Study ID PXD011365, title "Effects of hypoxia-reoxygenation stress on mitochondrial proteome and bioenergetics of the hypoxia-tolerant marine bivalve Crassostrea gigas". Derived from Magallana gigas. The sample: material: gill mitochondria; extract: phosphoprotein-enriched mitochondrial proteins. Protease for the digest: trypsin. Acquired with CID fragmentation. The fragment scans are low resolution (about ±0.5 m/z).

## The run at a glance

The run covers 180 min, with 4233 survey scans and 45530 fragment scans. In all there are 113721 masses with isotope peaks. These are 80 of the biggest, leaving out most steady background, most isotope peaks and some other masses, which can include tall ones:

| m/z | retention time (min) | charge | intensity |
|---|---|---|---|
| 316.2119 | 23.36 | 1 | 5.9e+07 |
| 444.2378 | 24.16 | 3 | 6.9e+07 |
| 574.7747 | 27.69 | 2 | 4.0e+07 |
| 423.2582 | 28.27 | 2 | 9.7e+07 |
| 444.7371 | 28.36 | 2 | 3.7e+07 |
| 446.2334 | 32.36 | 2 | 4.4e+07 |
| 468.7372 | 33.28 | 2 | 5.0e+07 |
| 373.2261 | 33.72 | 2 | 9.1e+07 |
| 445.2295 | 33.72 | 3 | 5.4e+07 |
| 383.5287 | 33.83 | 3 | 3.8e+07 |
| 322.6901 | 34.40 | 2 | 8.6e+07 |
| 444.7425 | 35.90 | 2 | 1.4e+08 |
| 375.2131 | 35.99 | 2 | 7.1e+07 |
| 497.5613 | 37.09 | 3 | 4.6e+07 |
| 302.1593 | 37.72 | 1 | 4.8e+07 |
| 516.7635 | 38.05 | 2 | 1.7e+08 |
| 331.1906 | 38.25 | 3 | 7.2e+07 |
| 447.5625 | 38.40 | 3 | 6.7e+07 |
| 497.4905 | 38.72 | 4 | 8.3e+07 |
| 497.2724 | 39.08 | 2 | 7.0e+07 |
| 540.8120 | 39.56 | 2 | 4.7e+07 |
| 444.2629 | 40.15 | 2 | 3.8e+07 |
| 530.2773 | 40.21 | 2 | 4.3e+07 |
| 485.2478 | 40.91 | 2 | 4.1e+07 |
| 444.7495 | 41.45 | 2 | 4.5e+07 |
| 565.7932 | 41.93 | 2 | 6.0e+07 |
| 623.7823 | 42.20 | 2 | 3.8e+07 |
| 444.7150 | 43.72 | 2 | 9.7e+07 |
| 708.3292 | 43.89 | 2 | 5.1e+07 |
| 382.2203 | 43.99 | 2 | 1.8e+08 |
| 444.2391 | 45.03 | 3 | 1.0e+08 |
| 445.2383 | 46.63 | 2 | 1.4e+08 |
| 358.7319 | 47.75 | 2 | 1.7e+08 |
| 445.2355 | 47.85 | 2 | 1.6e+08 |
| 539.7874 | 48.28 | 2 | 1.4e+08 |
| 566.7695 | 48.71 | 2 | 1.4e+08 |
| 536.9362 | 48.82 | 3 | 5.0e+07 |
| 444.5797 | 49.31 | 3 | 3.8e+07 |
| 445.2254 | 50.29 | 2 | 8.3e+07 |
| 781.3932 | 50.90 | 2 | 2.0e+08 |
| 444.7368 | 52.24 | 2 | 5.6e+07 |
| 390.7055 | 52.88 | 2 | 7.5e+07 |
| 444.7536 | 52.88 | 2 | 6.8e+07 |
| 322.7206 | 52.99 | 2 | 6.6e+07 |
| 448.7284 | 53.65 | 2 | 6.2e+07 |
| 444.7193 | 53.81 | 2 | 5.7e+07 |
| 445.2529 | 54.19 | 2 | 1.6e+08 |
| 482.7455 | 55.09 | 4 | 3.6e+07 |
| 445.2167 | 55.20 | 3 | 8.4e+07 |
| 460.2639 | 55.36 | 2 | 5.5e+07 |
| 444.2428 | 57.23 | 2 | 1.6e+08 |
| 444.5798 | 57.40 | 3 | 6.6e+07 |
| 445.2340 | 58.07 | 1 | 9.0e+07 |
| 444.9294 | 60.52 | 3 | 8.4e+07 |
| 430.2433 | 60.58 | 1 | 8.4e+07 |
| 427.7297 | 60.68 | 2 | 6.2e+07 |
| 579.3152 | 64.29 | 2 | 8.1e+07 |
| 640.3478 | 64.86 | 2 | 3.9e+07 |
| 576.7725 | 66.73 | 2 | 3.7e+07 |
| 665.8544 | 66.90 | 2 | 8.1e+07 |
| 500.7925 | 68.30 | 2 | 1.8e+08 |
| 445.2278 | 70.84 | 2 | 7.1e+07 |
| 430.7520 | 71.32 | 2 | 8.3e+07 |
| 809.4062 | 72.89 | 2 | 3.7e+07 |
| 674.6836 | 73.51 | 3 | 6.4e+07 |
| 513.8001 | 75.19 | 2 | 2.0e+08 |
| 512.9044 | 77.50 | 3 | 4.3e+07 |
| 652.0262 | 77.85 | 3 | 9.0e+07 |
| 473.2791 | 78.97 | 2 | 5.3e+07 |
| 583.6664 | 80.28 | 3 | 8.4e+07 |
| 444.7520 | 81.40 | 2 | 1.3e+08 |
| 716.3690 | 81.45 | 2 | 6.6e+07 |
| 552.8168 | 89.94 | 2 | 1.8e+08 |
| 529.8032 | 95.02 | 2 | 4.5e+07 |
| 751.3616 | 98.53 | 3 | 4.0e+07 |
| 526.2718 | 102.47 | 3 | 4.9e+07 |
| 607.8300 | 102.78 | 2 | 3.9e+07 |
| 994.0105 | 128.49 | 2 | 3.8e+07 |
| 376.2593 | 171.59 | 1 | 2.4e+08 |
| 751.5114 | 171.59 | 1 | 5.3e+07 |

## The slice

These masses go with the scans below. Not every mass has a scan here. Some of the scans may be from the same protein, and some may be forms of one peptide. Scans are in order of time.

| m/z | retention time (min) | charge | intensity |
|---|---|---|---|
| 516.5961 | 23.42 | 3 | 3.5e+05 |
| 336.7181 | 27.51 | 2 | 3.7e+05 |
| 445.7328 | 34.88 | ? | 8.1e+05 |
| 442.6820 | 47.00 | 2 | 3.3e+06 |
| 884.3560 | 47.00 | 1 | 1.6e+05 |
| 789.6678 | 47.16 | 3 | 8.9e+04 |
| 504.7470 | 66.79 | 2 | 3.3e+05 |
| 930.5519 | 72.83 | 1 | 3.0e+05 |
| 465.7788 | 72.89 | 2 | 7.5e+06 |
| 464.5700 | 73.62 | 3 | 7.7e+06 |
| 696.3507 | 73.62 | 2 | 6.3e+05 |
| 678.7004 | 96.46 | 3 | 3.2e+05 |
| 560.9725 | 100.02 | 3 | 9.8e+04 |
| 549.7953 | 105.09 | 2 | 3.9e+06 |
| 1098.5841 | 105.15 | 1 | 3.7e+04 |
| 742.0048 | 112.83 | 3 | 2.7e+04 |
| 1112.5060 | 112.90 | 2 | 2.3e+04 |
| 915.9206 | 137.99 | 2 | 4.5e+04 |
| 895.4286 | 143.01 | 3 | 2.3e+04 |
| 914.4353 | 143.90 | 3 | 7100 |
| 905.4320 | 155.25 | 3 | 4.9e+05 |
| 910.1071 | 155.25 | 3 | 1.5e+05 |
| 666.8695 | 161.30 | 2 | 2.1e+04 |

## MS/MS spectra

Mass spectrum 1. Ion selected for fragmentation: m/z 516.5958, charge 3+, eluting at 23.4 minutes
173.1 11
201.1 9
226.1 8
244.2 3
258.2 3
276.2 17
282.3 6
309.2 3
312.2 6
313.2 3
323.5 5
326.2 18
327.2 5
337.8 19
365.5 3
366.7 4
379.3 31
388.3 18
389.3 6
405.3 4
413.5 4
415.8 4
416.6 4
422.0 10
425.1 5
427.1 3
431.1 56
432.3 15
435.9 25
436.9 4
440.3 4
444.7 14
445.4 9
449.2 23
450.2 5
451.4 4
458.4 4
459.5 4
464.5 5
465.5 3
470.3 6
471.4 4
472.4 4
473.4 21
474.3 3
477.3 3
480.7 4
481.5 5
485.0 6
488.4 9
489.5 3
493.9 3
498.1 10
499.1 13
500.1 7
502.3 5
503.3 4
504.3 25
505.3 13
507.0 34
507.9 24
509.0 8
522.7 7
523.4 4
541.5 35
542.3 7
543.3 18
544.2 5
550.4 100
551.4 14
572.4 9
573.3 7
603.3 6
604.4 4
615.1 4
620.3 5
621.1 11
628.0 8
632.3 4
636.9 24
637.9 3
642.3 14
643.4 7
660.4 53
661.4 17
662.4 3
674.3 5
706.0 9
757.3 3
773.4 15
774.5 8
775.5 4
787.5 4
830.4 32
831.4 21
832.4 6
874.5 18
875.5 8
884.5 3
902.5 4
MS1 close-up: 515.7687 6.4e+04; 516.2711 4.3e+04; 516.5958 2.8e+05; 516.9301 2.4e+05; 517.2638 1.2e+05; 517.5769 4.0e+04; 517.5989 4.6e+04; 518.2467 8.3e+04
Peak annotations:
- 276.2: y2 +TR
- 405.3: y3 +E
- 504.3: y4 +V
- 603.3: y5 +V
- 660.4: y6 +G
- 773.4: y7 +I
- 874.5: y8 +T
- 550.4: y10^2 +PQ
- 706.0: y12^2 +C(pam)H
- 449.2: b3 +HC(pam)H
- 674.3: b5 +PQ
- 337.8: b5^2
- 388.3: b6^2 +T
- 444.7: b7^2 +I
- 473.4: b8^2 +G
- 572.4: b10^2 +VV
- 636.9: b11^2 +E
- 642.3: y6-H2O
- 541.5: y10-H2O^2
- 431.1: b3-H2O
- 379.3: b6-H2O^2
- 435.9: b7-H2O^2
- 628.0: b11-H2O^2
- 432.3: b3-H2O iso1
- 450.2: b3 iso1
- 661.4: y6 iso1
- 774.5: y7 iso1
- 875.5: y8 iso1
Sequence: HC(pam)HPQTIGVVETR
Probability: 0.90

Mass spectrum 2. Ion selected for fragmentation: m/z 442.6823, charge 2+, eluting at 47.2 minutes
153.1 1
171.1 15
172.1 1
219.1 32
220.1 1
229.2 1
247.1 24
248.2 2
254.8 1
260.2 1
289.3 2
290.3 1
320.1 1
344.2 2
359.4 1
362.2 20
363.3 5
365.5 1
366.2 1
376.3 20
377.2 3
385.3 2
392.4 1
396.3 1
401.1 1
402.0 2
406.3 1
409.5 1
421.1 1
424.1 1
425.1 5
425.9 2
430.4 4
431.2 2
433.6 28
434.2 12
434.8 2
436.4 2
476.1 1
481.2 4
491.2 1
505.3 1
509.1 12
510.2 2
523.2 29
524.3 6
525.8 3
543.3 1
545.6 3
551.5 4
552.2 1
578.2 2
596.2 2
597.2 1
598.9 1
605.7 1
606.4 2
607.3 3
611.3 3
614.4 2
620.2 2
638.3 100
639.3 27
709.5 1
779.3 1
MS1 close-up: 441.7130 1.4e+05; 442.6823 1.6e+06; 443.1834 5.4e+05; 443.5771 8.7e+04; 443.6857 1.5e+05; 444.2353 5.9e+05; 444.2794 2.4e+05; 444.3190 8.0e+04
Peak annotations:
- 289.3: y2 +NR
- 376.3: y3 +S
- 523.2: y4 +F
- 638.3: y5 +D
- 247.1: b2 +DM
- 362.2: b3 +D
- 509.1: b4 +F
- 596.2: b5 +S
- 344.2: b3-H2O
- 219.1: a2
- 481.2: a4
- 433.6: parent-H2O^2
- 363.3: b3 iso1
- 377.2: y3 iso1
- 510.2: b4 iso1
- 524.3: y4 iso1
- 639.3: y5 iso1
Sequence: DMDFSNR
Probability: 0.99

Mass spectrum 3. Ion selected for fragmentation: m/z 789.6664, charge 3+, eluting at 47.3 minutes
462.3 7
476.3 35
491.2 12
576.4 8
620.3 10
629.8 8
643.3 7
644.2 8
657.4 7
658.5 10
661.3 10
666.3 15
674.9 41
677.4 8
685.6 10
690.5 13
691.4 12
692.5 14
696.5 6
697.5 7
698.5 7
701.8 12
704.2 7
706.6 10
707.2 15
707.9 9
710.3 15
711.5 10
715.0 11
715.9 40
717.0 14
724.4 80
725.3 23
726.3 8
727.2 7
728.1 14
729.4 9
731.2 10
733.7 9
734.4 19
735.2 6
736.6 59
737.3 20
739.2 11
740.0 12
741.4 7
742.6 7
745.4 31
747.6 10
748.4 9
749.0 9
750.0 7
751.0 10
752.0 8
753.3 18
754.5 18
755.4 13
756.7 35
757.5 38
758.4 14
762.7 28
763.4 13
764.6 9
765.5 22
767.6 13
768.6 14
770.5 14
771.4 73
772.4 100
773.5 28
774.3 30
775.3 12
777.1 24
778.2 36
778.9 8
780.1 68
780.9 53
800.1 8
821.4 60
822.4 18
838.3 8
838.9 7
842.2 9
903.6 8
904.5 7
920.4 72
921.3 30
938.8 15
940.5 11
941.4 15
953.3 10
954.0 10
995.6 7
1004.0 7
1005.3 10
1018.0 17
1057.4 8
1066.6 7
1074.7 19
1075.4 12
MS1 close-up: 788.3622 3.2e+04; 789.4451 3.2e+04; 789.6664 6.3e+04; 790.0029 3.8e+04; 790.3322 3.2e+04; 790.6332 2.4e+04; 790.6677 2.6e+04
Peak annotations:
- 491.2: y4
- 620.3: y5 +E
- 734.4: y6 +N
- 821.4: y7 +S
- 920.4: y8 +V
- 1018.0: y18^2
- 462.3: b4
- 674.9: b12^2
- 724.4: b13^2 +V
- 774.3: b14^2 +V
- 938.8: b17^2 +SNE
- 735.2: y6 iso1
- 822.4: y7 iso1
- 921.3: y8 iso1
Sequence: M(ox)ANEDDNKGNENVVSNEMANR
Probability: 0.99

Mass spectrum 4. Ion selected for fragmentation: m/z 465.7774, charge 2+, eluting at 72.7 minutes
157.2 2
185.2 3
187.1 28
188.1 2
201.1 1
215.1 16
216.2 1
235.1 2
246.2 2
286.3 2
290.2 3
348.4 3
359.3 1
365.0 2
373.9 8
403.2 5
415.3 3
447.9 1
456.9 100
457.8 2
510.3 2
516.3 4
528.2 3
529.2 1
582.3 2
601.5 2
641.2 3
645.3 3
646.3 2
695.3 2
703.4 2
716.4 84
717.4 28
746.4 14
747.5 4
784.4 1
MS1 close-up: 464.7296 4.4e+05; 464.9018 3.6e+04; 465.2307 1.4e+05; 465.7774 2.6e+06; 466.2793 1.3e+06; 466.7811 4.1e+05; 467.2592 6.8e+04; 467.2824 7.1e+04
Peak annotations:
- 246.2: y2 +VK
- 601.5: y5 +ELI
- 716.4: y6 +D
- 415.3: y7^2 +I
- 215.1: b2 +TI
- 187.1: a2
- 456.9: parent-H2O^2
- 717.4: y6 iso1
Sequence: TIDELIVK
Probability: 0.98

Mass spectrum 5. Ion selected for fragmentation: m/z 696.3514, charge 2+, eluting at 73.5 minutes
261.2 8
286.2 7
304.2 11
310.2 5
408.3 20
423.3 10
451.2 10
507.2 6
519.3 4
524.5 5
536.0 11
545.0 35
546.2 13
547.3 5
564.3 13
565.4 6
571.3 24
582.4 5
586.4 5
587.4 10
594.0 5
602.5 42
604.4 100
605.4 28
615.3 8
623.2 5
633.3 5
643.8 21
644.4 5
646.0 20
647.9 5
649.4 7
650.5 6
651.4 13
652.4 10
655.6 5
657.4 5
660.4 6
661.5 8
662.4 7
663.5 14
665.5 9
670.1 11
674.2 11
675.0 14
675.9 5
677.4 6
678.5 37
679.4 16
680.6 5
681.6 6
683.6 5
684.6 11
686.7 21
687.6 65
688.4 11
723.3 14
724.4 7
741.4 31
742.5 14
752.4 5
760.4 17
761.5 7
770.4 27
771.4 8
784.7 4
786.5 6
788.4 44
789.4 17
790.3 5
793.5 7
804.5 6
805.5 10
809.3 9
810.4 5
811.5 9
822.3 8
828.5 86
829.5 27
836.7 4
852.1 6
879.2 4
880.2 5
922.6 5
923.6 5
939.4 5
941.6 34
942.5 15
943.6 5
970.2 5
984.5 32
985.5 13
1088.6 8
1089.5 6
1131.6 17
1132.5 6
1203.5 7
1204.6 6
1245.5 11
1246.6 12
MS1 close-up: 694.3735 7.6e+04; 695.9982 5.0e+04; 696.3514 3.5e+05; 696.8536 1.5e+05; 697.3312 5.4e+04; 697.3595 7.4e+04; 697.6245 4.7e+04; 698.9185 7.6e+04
Peak annotations:
- 261.2: y2 +NK
- 408.3: y3 +F
- 507.2: y4 +V
- 604.4: y5 +P
- 741.4: y6 +H
- 828.5: y7 +S
- 941.6: y8 +L
- 1088.6: y9 +F
- 545.0: y9^2
- 602.5: y10^2 +D
- 646.0: y11^2 +S
- 304.2: b3 +TSD
- 451.2: b4 +F
- 564.3: b5 +L
- 651.4: b6 +S
- 788.4: b7 +H
- 984.5: b9 +PV
- 1131.6: b10 +F
- 1245.5: b11 +N
- 586.4: y5-H2O
- 587.4: y5-NH3
- 811.5: y7-NH3
- 923.6: y8-H2O
- 286.2: b3-H2O
- 633.3: b6-H2O
- 770.4: b7-H2O
- 423.3: a4
- 687.6: parent-H2O^2
- 565.4: b5 iso1
- 605.4: y5 iso1
- 742.5: y6 iso1
- 771.4: b7-H2O iso1
- 789.4: b7 iso1
- 829.5: y7 iso1
- 942.5: y8 iso1
- 985.5: b9 iso1
- 1089.5: y9 iso1
- 1132.5: b10 iso1
Sequence: TSDFLSHPVFNK
Probability: 0.99

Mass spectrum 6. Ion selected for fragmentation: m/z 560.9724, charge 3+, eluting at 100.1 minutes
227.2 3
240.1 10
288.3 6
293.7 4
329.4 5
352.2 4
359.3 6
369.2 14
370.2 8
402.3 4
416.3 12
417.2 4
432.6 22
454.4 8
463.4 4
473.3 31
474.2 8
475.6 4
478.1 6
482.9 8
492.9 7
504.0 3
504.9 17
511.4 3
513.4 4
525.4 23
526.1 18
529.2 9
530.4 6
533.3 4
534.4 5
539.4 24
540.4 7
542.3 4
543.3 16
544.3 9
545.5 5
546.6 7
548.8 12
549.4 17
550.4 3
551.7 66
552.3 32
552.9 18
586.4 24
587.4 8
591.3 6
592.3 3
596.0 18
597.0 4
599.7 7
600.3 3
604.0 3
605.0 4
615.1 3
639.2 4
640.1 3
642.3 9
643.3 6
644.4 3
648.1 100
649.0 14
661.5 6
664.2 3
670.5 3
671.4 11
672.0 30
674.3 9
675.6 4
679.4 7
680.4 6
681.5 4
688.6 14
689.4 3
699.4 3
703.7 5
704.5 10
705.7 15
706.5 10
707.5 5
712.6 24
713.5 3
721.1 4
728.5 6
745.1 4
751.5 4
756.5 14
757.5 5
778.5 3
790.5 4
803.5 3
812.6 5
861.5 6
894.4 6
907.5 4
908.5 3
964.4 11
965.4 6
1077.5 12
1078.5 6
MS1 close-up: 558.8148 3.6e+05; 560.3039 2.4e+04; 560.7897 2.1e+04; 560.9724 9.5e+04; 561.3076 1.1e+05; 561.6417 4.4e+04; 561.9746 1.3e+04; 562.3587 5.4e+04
Peak annotations:
- 288.3: y2 +LR
- 359.3: y3 +A
- 473.3: y4 +N
- 586.4: y5 +L
- 699.4: y6 +L
- 756.5: y7 +G
- 648.1: y12^2
- 432.6: y12^3
- 712.6: y13^2 +E
- 240.1: b2-H2O
- 369.2: b3-H2O
- 454.4: b8-H2O^2
- 964.4: b9-H2O
- 1077.5: b10-H2O
- 539.4: b10-H2O^2
- 596.0: b11-H2O^2
- 688.6: b13-H2O^2
- 474.2: y4 iso1
- 587.4: y5 iso1
- 757.5: y7 iso1
- 965.4: b9-H2O iso1
- 1078.5: b10-H2O iso1
Sequence: EQEPGRVEGLLNALR
Probability: 0.99

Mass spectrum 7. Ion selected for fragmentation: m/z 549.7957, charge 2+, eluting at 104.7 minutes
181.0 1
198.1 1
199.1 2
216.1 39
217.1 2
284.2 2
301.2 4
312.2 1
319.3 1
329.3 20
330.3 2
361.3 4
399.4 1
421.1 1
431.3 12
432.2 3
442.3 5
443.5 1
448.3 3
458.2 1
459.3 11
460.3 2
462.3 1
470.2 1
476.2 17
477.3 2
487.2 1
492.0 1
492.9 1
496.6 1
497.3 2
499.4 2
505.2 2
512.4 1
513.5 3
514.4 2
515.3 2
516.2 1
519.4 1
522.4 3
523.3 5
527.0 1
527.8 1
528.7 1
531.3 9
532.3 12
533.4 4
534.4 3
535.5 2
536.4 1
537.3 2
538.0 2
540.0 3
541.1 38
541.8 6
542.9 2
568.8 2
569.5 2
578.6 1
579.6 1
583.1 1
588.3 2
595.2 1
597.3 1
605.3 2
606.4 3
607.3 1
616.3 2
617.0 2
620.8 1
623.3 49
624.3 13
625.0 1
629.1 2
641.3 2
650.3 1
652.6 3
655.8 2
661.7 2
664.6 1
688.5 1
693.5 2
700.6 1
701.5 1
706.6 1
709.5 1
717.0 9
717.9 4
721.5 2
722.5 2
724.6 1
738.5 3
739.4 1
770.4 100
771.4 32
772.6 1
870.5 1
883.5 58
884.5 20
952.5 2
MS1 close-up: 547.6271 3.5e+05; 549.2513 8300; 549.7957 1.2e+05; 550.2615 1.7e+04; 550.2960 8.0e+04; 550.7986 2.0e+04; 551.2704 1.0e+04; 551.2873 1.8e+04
Peak annotations:
- 361.3: y3 +TIK
- 623.3: y5 +FD
- 770.4: y6 +F
- 883.5: y7 +I
- 442.3: y7^2
- 499.4: y8^2 +N
- 216.1: b2 +TN
- 329.3: b3 +I
- 738.5: b6 +FFD
- 199.1: b2-NH3
- 301.2: a3
- 448.3: a4
- 459.3: y4-NH3 or b4-NH3
- 476.2: y4 or b4
- 541.1: parent-H2O^2
- 624.3: y5 iso1
- 739.4: b6 iso1
- 771.4: y6 iso1
- 884.5: y7 iso1
Sequence: TNIFFDTIK
Probability: 0.99

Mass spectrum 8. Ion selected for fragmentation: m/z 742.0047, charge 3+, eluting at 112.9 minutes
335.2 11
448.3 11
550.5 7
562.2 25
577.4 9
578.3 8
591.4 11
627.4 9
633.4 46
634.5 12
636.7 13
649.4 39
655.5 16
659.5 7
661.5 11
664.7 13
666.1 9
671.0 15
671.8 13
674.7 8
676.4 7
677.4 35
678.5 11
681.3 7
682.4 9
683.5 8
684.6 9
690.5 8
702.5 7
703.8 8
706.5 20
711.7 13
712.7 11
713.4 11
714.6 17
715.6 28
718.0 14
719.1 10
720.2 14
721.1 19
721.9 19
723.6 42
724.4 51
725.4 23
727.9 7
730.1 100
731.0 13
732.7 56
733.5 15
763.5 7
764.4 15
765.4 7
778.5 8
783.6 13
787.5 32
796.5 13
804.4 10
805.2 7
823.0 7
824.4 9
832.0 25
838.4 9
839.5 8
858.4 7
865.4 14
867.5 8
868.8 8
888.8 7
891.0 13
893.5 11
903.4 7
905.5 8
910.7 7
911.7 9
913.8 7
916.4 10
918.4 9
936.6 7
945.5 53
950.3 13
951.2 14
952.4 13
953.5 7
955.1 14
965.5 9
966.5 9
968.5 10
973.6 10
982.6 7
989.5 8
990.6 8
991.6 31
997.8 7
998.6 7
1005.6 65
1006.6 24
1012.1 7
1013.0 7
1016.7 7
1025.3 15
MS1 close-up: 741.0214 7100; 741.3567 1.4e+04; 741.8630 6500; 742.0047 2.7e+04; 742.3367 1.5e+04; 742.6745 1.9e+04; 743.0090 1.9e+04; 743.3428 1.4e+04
Peak annotations:
- 335.2: y2 +C(cam)R
- 448.3: y3 +I
- 562.2: y4 +N
- 633.4: y5 +A
- 764.4: y6 +M
- 865.4: y7 +T
- 952.4: y8 +S
- 671.0: y11^2 +DC(cam)L
- 893.5: y15^2
- 991.6: y17^2 +PV
- 682.4: b6
- 783.6: b7 +T
- 796.5: b14^2
- 832.0: b15^2 +A
- 945.5: b17^2 +NI
- 867.5: b8-NH3
- 787.5: b14-H2O^2
- 634.5: y5 iso1
- 953.5: y8 iso1
Sequence: ELPVENTTDC(cam)LSTMANIC(cam)R
Probability: 0.90

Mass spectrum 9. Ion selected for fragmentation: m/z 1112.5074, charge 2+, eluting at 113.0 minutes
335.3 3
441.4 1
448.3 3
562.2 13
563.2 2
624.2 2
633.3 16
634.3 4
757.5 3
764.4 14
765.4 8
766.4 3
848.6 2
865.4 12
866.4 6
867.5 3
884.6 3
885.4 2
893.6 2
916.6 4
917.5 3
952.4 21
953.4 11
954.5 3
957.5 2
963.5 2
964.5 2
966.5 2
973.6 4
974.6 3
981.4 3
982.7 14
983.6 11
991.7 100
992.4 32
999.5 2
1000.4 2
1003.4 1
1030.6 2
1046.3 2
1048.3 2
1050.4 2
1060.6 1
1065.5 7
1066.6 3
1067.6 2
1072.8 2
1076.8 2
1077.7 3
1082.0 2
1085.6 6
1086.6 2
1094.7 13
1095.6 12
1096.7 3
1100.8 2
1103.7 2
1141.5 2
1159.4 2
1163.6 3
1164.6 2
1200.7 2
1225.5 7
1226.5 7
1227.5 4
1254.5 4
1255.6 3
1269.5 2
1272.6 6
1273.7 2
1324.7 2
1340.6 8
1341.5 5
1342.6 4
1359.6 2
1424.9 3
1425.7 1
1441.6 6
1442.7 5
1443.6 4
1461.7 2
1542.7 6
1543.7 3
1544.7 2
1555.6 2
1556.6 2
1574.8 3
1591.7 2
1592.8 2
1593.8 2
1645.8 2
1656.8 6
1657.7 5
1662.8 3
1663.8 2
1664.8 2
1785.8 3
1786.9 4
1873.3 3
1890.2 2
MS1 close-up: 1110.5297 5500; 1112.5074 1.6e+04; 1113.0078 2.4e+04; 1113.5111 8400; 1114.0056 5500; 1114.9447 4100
The same neutral mass as scan 8, at another charge and at about the same time. The peaks in common include scan 8's y3, y4, y5, y6, y7, y8 and y17^2.
Peak annotations:
- 448.3: y3 +IC(cam)R
- 562.2: y4 +N
- 633.3: y5 +A
- 764.4: y6 +M
- 865.4: y7 +T
- 952.4: y8 +S
- 1065.5: y9 +L
- 1225.5: y10 +C(cam)
- 1340.6: y11 +D
- 1441.6: y12 +T
- 1542.7: y13 +T
- 1656.8: y14 +N
- 1785.8: y15 +E
- 991.7: y17^2 +PV
- 1159.4: b10
- 1272.6: b11 +L
- 1359.6: b12 +S
- 1591.7: b14 +TM
- 1662.8: b15 +A
- 982.7: y17-H2O^2
- 981.4: b9-H2O
- 1141.5: b10-H2O
- 1254.5: b11-H2O
- 1574.8: b14-NH3
- 563.2: y4 iso1
- 634.3: y5 iso1
- 953.4: y8 iso1
- 1066.6: y9 iso1
- 1273.7: b11 iso1
- 1543.7: y13 iso1
- 1592.8: b14 iso1
- 1657.7: y14 iso1
- 1663.8: b15 iso1
Sequence: ELPVENTTDC(cam)LSTMANIC(cam)R
Probability: 0.99

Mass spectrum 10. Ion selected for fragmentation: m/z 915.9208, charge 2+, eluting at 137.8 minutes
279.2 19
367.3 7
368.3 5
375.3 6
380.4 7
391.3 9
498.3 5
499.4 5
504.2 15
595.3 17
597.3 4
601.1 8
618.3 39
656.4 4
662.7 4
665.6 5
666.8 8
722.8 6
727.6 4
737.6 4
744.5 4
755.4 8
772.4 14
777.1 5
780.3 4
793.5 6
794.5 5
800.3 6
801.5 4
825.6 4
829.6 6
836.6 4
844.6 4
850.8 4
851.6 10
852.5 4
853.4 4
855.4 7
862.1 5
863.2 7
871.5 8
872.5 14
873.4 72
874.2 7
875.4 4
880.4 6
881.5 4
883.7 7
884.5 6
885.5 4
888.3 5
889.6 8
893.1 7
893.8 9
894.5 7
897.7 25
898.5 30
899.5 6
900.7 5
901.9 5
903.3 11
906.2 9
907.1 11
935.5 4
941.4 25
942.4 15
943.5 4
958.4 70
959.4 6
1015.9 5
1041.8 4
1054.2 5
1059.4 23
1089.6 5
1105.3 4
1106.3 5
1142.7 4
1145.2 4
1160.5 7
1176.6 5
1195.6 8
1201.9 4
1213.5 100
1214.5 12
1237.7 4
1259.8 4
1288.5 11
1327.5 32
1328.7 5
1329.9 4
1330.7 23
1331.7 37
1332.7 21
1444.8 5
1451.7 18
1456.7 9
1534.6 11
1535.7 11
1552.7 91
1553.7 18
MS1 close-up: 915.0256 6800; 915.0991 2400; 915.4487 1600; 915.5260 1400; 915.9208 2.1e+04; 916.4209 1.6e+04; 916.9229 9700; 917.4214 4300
Peak annotations:
- 279.2: y2 +PY
- 873.4: y7
- 1213.5: y10 +PGW
- 1327.5: y11 +N
- 1456.7: y12 +E
- 375.3: b3 +NIF
- 504.2: b4 +E
- 618.3: b5 +N
- 958.4: b8 +PGW
- 1160.5: b10 +TT
- 1288.5: b11 +Q
- 1451.7: b12 +Y
- 1552.7: b13 +T
- 855.4: y7-H2O
- 1195.6: y10-H2O
- 941.4: b8-NH3
- 1534.6: b13-H2O
- 772.4: y6 or b7
- 1059.4: y8 or b9
- 907.1: parent-H2O^2
- 942.4: b8-NH3 iso1
- 959.4: b8 iso1
- 1214.5: y10 iso1
- 1328.7: y11 iso1
- 1535.7: b13-H2O iso1
- 1553.7: b13 iso1
Sequence: NIFENPGWTTQYTPY
Probability: 0.99

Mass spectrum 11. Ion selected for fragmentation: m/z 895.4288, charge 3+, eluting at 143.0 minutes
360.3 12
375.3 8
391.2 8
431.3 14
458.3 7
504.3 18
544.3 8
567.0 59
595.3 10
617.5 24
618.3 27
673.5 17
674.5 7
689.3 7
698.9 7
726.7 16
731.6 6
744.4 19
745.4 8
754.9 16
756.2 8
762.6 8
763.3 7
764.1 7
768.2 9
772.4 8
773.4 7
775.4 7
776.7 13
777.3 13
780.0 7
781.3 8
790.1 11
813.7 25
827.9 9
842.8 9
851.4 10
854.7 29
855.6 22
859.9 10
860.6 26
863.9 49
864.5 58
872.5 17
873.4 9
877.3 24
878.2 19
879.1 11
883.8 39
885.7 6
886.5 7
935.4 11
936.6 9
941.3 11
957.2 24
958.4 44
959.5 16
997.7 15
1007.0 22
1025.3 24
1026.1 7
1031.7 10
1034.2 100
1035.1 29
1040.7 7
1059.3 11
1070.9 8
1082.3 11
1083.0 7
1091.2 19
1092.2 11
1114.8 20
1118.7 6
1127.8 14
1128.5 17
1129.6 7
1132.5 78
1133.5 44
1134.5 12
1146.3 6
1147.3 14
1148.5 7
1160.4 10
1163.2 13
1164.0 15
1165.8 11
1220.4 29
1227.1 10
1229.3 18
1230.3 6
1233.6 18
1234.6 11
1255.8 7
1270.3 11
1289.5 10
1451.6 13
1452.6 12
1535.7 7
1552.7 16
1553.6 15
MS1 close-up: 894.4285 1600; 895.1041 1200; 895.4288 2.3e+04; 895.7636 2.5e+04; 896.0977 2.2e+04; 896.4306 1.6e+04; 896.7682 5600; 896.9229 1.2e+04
Against scan 10, the neutral mass is about 853.44 Da heavier. Shared peaks include that scan's b3, b4, b5, b8, b12 and b13. Moved by the same mass: scan 10's y2 to 1132.5 (y10 here).
Peak annotations:
- 431.3: y4
- 544.3: y5 +L
- 673.5: y6 +E
- 744.4: y7 +A
- 872.5: y8 +Q
- 1132.5: y10 +PY
- 567.0: y10^2
- 1233.6: y11 +T
- 617.5: y11^2
- 698.9: y12^2 +Y
- 863.9: y15^2 +TTQ
- 957.2: y16^2 +W
- 1034.2: y18^2 +PG
- 1091.2: y19^2 +N
- 1229.3: y21^2 +FE
- 375.3: b3 +NIF
- 504.3: b4 +E
- 618.3: b5 +N
- 772.4: b7 +PG
- 958.4: b8 +W
- 1451.6: b12
- 1552.7: b13 +T
- 777.3: b13^2
- 1070.9: b18^2
- 1127.8: b19^2 +L
- 1163.2: b20^2 +A
- 1227.1: b21^2 +Q
- 1255.8: b22^2 +G
- 941.3: b8-NH3
- 1535.7: b13-NH3
- 1118.7: b19-H2O^2
- 674.5: y6 iso1
- 745.4: y7 iso1
- 873.4: y8 iso1
- 959.5: b8 iso1
- 1133.5: y10 iso1
- 1234.6: y11 iso1
- 1452.6: b12 iso1
- 1553.6: b13 iso1
Sequence: NIFENPGWTTQYTPYQAELAQGR
Probability: 0.99

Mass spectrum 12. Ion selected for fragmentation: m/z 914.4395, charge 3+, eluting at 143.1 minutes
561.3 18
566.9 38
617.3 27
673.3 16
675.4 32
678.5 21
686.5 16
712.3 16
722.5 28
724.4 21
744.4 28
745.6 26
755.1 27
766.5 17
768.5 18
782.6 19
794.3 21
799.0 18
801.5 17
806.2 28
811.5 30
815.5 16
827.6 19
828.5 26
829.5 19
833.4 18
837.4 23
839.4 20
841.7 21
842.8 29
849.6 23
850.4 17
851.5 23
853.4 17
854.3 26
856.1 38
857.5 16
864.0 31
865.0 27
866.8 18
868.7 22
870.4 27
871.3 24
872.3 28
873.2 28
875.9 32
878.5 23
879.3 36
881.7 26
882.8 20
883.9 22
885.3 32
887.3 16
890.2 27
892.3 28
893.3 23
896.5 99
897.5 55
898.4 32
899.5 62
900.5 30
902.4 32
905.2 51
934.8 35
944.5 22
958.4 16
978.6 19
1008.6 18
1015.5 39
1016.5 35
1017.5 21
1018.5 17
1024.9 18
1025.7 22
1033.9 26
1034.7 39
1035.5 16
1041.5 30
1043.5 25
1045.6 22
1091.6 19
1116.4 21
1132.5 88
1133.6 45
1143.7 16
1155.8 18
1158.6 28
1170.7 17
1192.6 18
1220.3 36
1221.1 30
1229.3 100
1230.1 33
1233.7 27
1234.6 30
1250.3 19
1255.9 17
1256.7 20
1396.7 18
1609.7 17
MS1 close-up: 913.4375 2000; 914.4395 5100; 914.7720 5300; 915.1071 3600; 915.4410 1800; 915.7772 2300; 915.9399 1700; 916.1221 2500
Relative to scan 11, this peptide measures about 57.03 Da heavier. The peaks in common include that scan's y7, y10, y10^2, y11, y11^2, y15^2 and y21^2. Moved by the same mass, divided by the ion's charge: that scan's b4 to 561.3, b5 to 675.4, b8 to 1015.5, b13 to 1609.7, b21^2 to 1255.9.
Peak annotations:
- 744.4: y7
- 1132.5: y10 +PYQ
- 566.9: y10^2
- 1233.7: y11 +T
- 617.3: y11^2
- 1396.7: y12 +Y
- 864.0: y15^2 +TTQ
- 1229.3: y21^2
- 561.3: b4
- 675.4: b5 +N
- 1015.5: b8 +PGW
- 755.1: b12^2
- 1609.7: b13 +T
- 1255.9: b21^2
- 673.3: y6 or b11^2
- 1133.6: y10 iso1
Sequence: (cam)-NIFENPGWTTQYTPYQAELAQGR
Probability: 0.75

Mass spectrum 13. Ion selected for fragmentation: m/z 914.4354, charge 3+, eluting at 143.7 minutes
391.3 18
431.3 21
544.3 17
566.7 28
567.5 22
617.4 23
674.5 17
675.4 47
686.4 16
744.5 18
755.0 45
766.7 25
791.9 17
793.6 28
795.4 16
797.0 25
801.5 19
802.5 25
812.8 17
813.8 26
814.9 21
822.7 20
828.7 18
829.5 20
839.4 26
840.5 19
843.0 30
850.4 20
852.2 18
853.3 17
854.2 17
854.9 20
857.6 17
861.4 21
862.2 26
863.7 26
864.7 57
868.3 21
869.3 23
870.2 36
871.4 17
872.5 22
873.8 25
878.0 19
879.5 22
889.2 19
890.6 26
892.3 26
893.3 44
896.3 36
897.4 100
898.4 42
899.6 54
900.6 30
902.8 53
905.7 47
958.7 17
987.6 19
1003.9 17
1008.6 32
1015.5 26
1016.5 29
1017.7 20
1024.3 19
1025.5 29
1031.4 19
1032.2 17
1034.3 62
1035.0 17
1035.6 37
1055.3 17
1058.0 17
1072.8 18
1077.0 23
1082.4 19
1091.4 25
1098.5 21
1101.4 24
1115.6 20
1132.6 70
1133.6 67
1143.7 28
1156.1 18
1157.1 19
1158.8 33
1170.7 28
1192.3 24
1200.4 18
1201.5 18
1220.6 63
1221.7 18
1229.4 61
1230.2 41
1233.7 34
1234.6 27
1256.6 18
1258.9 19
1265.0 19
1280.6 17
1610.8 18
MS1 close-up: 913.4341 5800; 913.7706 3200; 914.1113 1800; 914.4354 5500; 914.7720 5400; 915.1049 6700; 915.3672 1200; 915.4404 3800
Compared with scan 11, the neutral mass is about 57.02 Da heavier. Recurring here: that scan's y7, y8, y10, y11, y11^2, y18^2, y19^2 and y21^2. Shifted by that mass: that scan's b5 to 675.4, b7 to 829.5, b8 to 1015.5.
Peak annotations:
- 431.3: y4
- 544.3: y5 +L
- 744.5: y7 +AE
- 872.5: y8 +Q
- 1035.6: y9 +Y
- 1132.6: y10 +P
- 1233.7: y11 +T
- 617.4: y11^2
- 813.8: y14^2 +TQY
- 1034.3: y18^2
- 1091.4: y19^2 +N
- 1229.4: y21^2 +FE
- 675.4: b5
- 829.5: b7 +PG
- 1015.5: b8 +W
- 755.0: b12^2
- 854.2: b14^2 +TP
- 1035.0: b17^2 +YQA
- 1115.6: y10-NH3
- 1098.5: b9-H2O
- 1234.6: y11 iso1
Sequence: (cam)-NIFENPGWTTQYTPYQAELAQGR
Probability: 0.70

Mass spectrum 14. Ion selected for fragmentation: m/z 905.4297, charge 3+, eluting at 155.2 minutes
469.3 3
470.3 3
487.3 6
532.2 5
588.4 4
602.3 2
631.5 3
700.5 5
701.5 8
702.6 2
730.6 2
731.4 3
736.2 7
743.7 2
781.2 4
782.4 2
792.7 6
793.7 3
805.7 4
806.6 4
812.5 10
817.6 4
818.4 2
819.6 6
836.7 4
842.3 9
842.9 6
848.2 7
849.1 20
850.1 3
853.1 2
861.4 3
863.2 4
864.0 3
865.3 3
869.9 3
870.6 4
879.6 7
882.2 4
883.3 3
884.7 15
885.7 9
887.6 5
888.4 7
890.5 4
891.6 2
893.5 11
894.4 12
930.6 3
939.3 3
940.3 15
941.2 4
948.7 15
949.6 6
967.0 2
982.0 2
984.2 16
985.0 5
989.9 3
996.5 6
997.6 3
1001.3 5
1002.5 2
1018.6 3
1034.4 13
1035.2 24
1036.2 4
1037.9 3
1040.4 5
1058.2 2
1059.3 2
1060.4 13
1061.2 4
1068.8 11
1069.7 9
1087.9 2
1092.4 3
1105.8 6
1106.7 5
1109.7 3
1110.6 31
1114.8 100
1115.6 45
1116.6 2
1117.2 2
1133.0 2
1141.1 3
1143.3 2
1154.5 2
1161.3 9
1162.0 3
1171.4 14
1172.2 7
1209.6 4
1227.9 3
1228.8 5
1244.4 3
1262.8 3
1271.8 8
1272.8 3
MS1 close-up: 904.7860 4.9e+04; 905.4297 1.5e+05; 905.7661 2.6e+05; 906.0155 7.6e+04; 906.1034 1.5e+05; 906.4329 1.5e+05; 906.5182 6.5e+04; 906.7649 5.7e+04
Peak annotations:
- 532.2: y4
- 631.5: y5 +V
- 996.5: y8 +MYA
- 1154.5: y10 +SA
- 849.1: y15^2
- 884.7: y16^2 +A
- 948.7: y17^2 +Q
- 984.2: y18^2 +A
- 1034.4: y19^2 +T
- 1114.8: y20^2 +C(cam)
- 1171.4: y21^2 +I
- 1271.8: y23^2 +SN
- 487.3: b5
- 1018.6: b10
- 997.6: y8 iso1
Sequence: ATSNIC(cam)TAQALLANMSAMYAVYHGR
Probability: 0.99

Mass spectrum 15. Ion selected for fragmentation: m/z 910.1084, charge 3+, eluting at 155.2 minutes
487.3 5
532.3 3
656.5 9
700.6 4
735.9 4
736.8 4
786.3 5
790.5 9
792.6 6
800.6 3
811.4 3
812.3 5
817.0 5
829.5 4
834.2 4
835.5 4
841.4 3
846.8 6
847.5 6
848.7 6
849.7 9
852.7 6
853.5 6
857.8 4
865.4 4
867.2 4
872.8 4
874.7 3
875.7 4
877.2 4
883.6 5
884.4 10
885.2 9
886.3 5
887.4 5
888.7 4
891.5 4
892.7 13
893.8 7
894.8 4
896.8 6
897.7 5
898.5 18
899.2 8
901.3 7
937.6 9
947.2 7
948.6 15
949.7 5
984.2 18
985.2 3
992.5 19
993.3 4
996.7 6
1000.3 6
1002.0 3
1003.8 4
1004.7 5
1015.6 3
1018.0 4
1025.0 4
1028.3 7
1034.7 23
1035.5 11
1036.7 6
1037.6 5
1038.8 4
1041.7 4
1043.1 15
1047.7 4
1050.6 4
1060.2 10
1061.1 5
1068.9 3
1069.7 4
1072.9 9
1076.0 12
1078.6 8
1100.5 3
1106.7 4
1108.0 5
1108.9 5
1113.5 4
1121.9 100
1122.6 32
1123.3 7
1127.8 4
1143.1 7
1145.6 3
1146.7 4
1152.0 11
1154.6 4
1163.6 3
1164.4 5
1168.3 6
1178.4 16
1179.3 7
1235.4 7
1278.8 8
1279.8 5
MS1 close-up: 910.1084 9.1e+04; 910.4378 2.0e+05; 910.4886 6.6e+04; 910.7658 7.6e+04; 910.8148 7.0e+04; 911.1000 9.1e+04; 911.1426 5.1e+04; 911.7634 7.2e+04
Relative to scan 14, this peptide measures about 14.04 Da heavier. Shared peaks include that scan's b5, y4, y10, y16^2, y17^2, y18^2 and y19^2. Shifted by that mass, divided by the ion's charge: scan 14's y20^2 to 1121.9, y21^2 to 1178.4, y23^2 to 1278.8.
Peak annotations:
- 532.3: y4
- 865.4: y7 +YAV
- 1154.6: y10 +SAM
- 884.4: y16^2
- 948.6: y17^2 +Q
- 984.2: y18^2 +A
- 1034.7: y19^2 +T
- 1121.9: y20^2 +C(pam)
- 1178.4: y21^2 +I
- 1278.8: y23^2 +SN
- 487.3: b5
- 1145.6: b11
- 656.5: b13-H2O^2 or y18^3
Sequence: ATSNIC(pam)TAQALLANMSAMYAVYHGR
Probability: 0.75

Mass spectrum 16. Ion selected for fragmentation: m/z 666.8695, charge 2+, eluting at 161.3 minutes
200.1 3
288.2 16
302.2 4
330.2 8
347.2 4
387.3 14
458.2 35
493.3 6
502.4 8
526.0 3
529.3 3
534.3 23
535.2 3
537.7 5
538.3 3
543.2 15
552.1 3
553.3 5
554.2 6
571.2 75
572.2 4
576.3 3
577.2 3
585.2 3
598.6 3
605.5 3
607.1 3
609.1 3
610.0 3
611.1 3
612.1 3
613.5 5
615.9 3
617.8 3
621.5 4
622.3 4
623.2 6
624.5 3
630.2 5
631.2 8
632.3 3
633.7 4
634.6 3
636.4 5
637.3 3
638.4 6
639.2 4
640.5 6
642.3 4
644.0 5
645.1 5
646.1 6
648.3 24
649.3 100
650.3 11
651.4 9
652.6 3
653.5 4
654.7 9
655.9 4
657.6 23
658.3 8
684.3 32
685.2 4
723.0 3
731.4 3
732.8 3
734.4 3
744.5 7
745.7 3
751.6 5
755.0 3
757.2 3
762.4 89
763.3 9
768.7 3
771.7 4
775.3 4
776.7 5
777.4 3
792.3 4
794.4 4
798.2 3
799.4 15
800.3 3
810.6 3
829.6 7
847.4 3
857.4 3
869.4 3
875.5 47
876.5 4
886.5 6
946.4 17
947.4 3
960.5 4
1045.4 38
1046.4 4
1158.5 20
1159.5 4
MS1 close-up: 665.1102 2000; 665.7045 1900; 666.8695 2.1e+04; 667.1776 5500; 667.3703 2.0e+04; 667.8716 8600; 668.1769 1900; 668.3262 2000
Peak annotations:
- 288.2: y2 +LR
- 387.3: y3 +V
- 534.3: y4 +F
- 649.3: y5 +D
- 762.4: y6 +L
- 875.5: y7 +I
- 330.2: b3 +(pyro)-QFA
- 458.2: b4 +Q
- 571.2: b5 +I
- 684.3: b6 +L
- 799.4: b7 +D
- 946.4: b8 +F
- 1045.4: b9 +V
- 1158.5: b10 +L
- 744.5: y6-H2O
- 857.4: y7-H2O
- 554.2: b5-NH3
- 543.2: a5
- 657.6: parent-H2O^2
- 535.2: y4 iso1
- 572.2: b5 iso1
- 650.3: y5 iso1
- 685.2: b6 iso1
- 763.3: y6 iso1
- 800.3: b7 iso1
- 876.5: y7 iso1
- 947.4: b8 iso1
- 1046.4: b9 iso1
- 1159.5: b10 iso1
Sequence: (pyro)-QFAQILDFVLR
Probability: 0.99

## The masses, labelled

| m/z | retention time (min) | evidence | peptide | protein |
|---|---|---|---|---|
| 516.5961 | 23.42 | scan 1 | HC(pam)HPQTIGVVETR | glycine dehydrogenase (aminomethyl-transferring) (K1RG52) |
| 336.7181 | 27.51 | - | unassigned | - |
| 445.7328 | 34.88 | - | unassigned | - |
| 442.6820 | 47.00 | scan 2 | DMDFSNR | glycine dehydrogenase (aminomethyl-transferring) (K1RG52) |
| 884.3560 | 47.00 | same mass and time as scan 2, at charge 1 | DMDFSNR | glycine dehydrogenase (aminomethyl-transferring) (K1RG52) |
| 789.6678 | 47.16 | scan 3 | M(ox)ANEDDNKGNENVVSNEMANR | Protein FAM49B (K1RAR8) |
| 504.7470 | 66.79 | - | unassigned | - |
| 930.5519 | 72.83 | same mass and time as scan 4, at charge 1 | TIDELIVK | glycine dehydrogenase (aminomethyl-transferring) (K1RG52) |
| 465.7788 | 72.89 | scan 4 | TIDELIVK | glycine dehydrogenase (aminomethyl-transferring) (K1RG52) |
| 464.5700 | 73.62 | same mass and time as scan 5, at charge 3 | TSDFLSHPVFNK | glycine dehydrogenase (aminomethyl-transferring) (K1RG52) |
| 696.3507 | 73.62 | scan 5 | TSDFLSHPVFNK | glycine dehydrogenase (aminomethyl-transferring) (K1RG52) |
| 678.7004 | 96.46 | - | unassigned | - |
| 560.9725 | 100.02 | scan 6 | EQEPGRVEGLLNALR | Protein FAM49B (K1RAR8) |
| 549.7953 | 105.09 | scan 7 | TNIFFDTIK | a variant or close relative of glycine dehydrogenase (aminomethyl-transferring) (K1RG52) |
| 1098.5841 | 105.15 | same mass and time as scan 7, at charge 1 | TNIFFDTIK | a variant or close relative of glycine dehydrogenase (aminomethyl-transferring) (K1RG52) |
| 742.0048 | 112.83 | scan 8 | ELPVENTTDC(cam)LSTMANIC(cam)R | Protein FAM49B (K1RAR8) |
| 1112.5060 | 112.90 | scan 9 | ELPVENTTDC(cam)LSTMANIC(cam)R | Protein FAM49B (K1RAR8) |
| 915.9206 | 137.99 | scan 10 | NIFENPGWTTQYTPY | glycine dehydrogenase (aminomethyl-transferring) (K1RG52) |
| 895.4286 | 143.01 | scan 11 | NIFENPGWTTQYTPYQAELAQGR | glycine dehydrogenase (aminomethyl-transferring) (K1RG52) |
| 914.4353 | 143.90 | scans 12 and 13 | (cam)-NIFENPGWTTQYTPYQAELAQGR (uncertain) | glycine dehydrogenase (aminomethyl-transferring) (K1RG52), if the peptide is right |
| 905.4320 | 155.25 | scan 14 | ATSNIC(cam)TAQALLANMSAMYAVYHGR | glycine dehydrogenase (aminomethyl-transferring) (K1RG52) |
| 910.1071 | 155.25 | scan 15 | ATSNIC(pam)TAQALLANMSAMYAVYHGR (uncertain) | glycine dehydrogenase (aminomethyl-transferring) (K1RG52), if the peptide is right |
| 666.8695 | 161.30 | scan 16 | (pyro)-QFAQILDFVLR | Protein FAM49B (K1RAR8) |

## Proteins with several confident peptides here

- Scans 1, 2, 4, 5, 7, 10, 11 and 14: 8 peptides of glycine dehydrogenase (aminomethyl-transferring) (CGI_10021361, K1RG52, Magallana gigas) or of its close relatives. Scans 12, 13 and 15 may belong here too.
- Scans 3, 6, 8, 9 and 16: 4 peptides of Protein FAM49B (CGI_10021231, K1RAR8, Magallana gigas). These scans cover residues 175-185, 212-232, 260-278 and 336-350 of its 371 residues.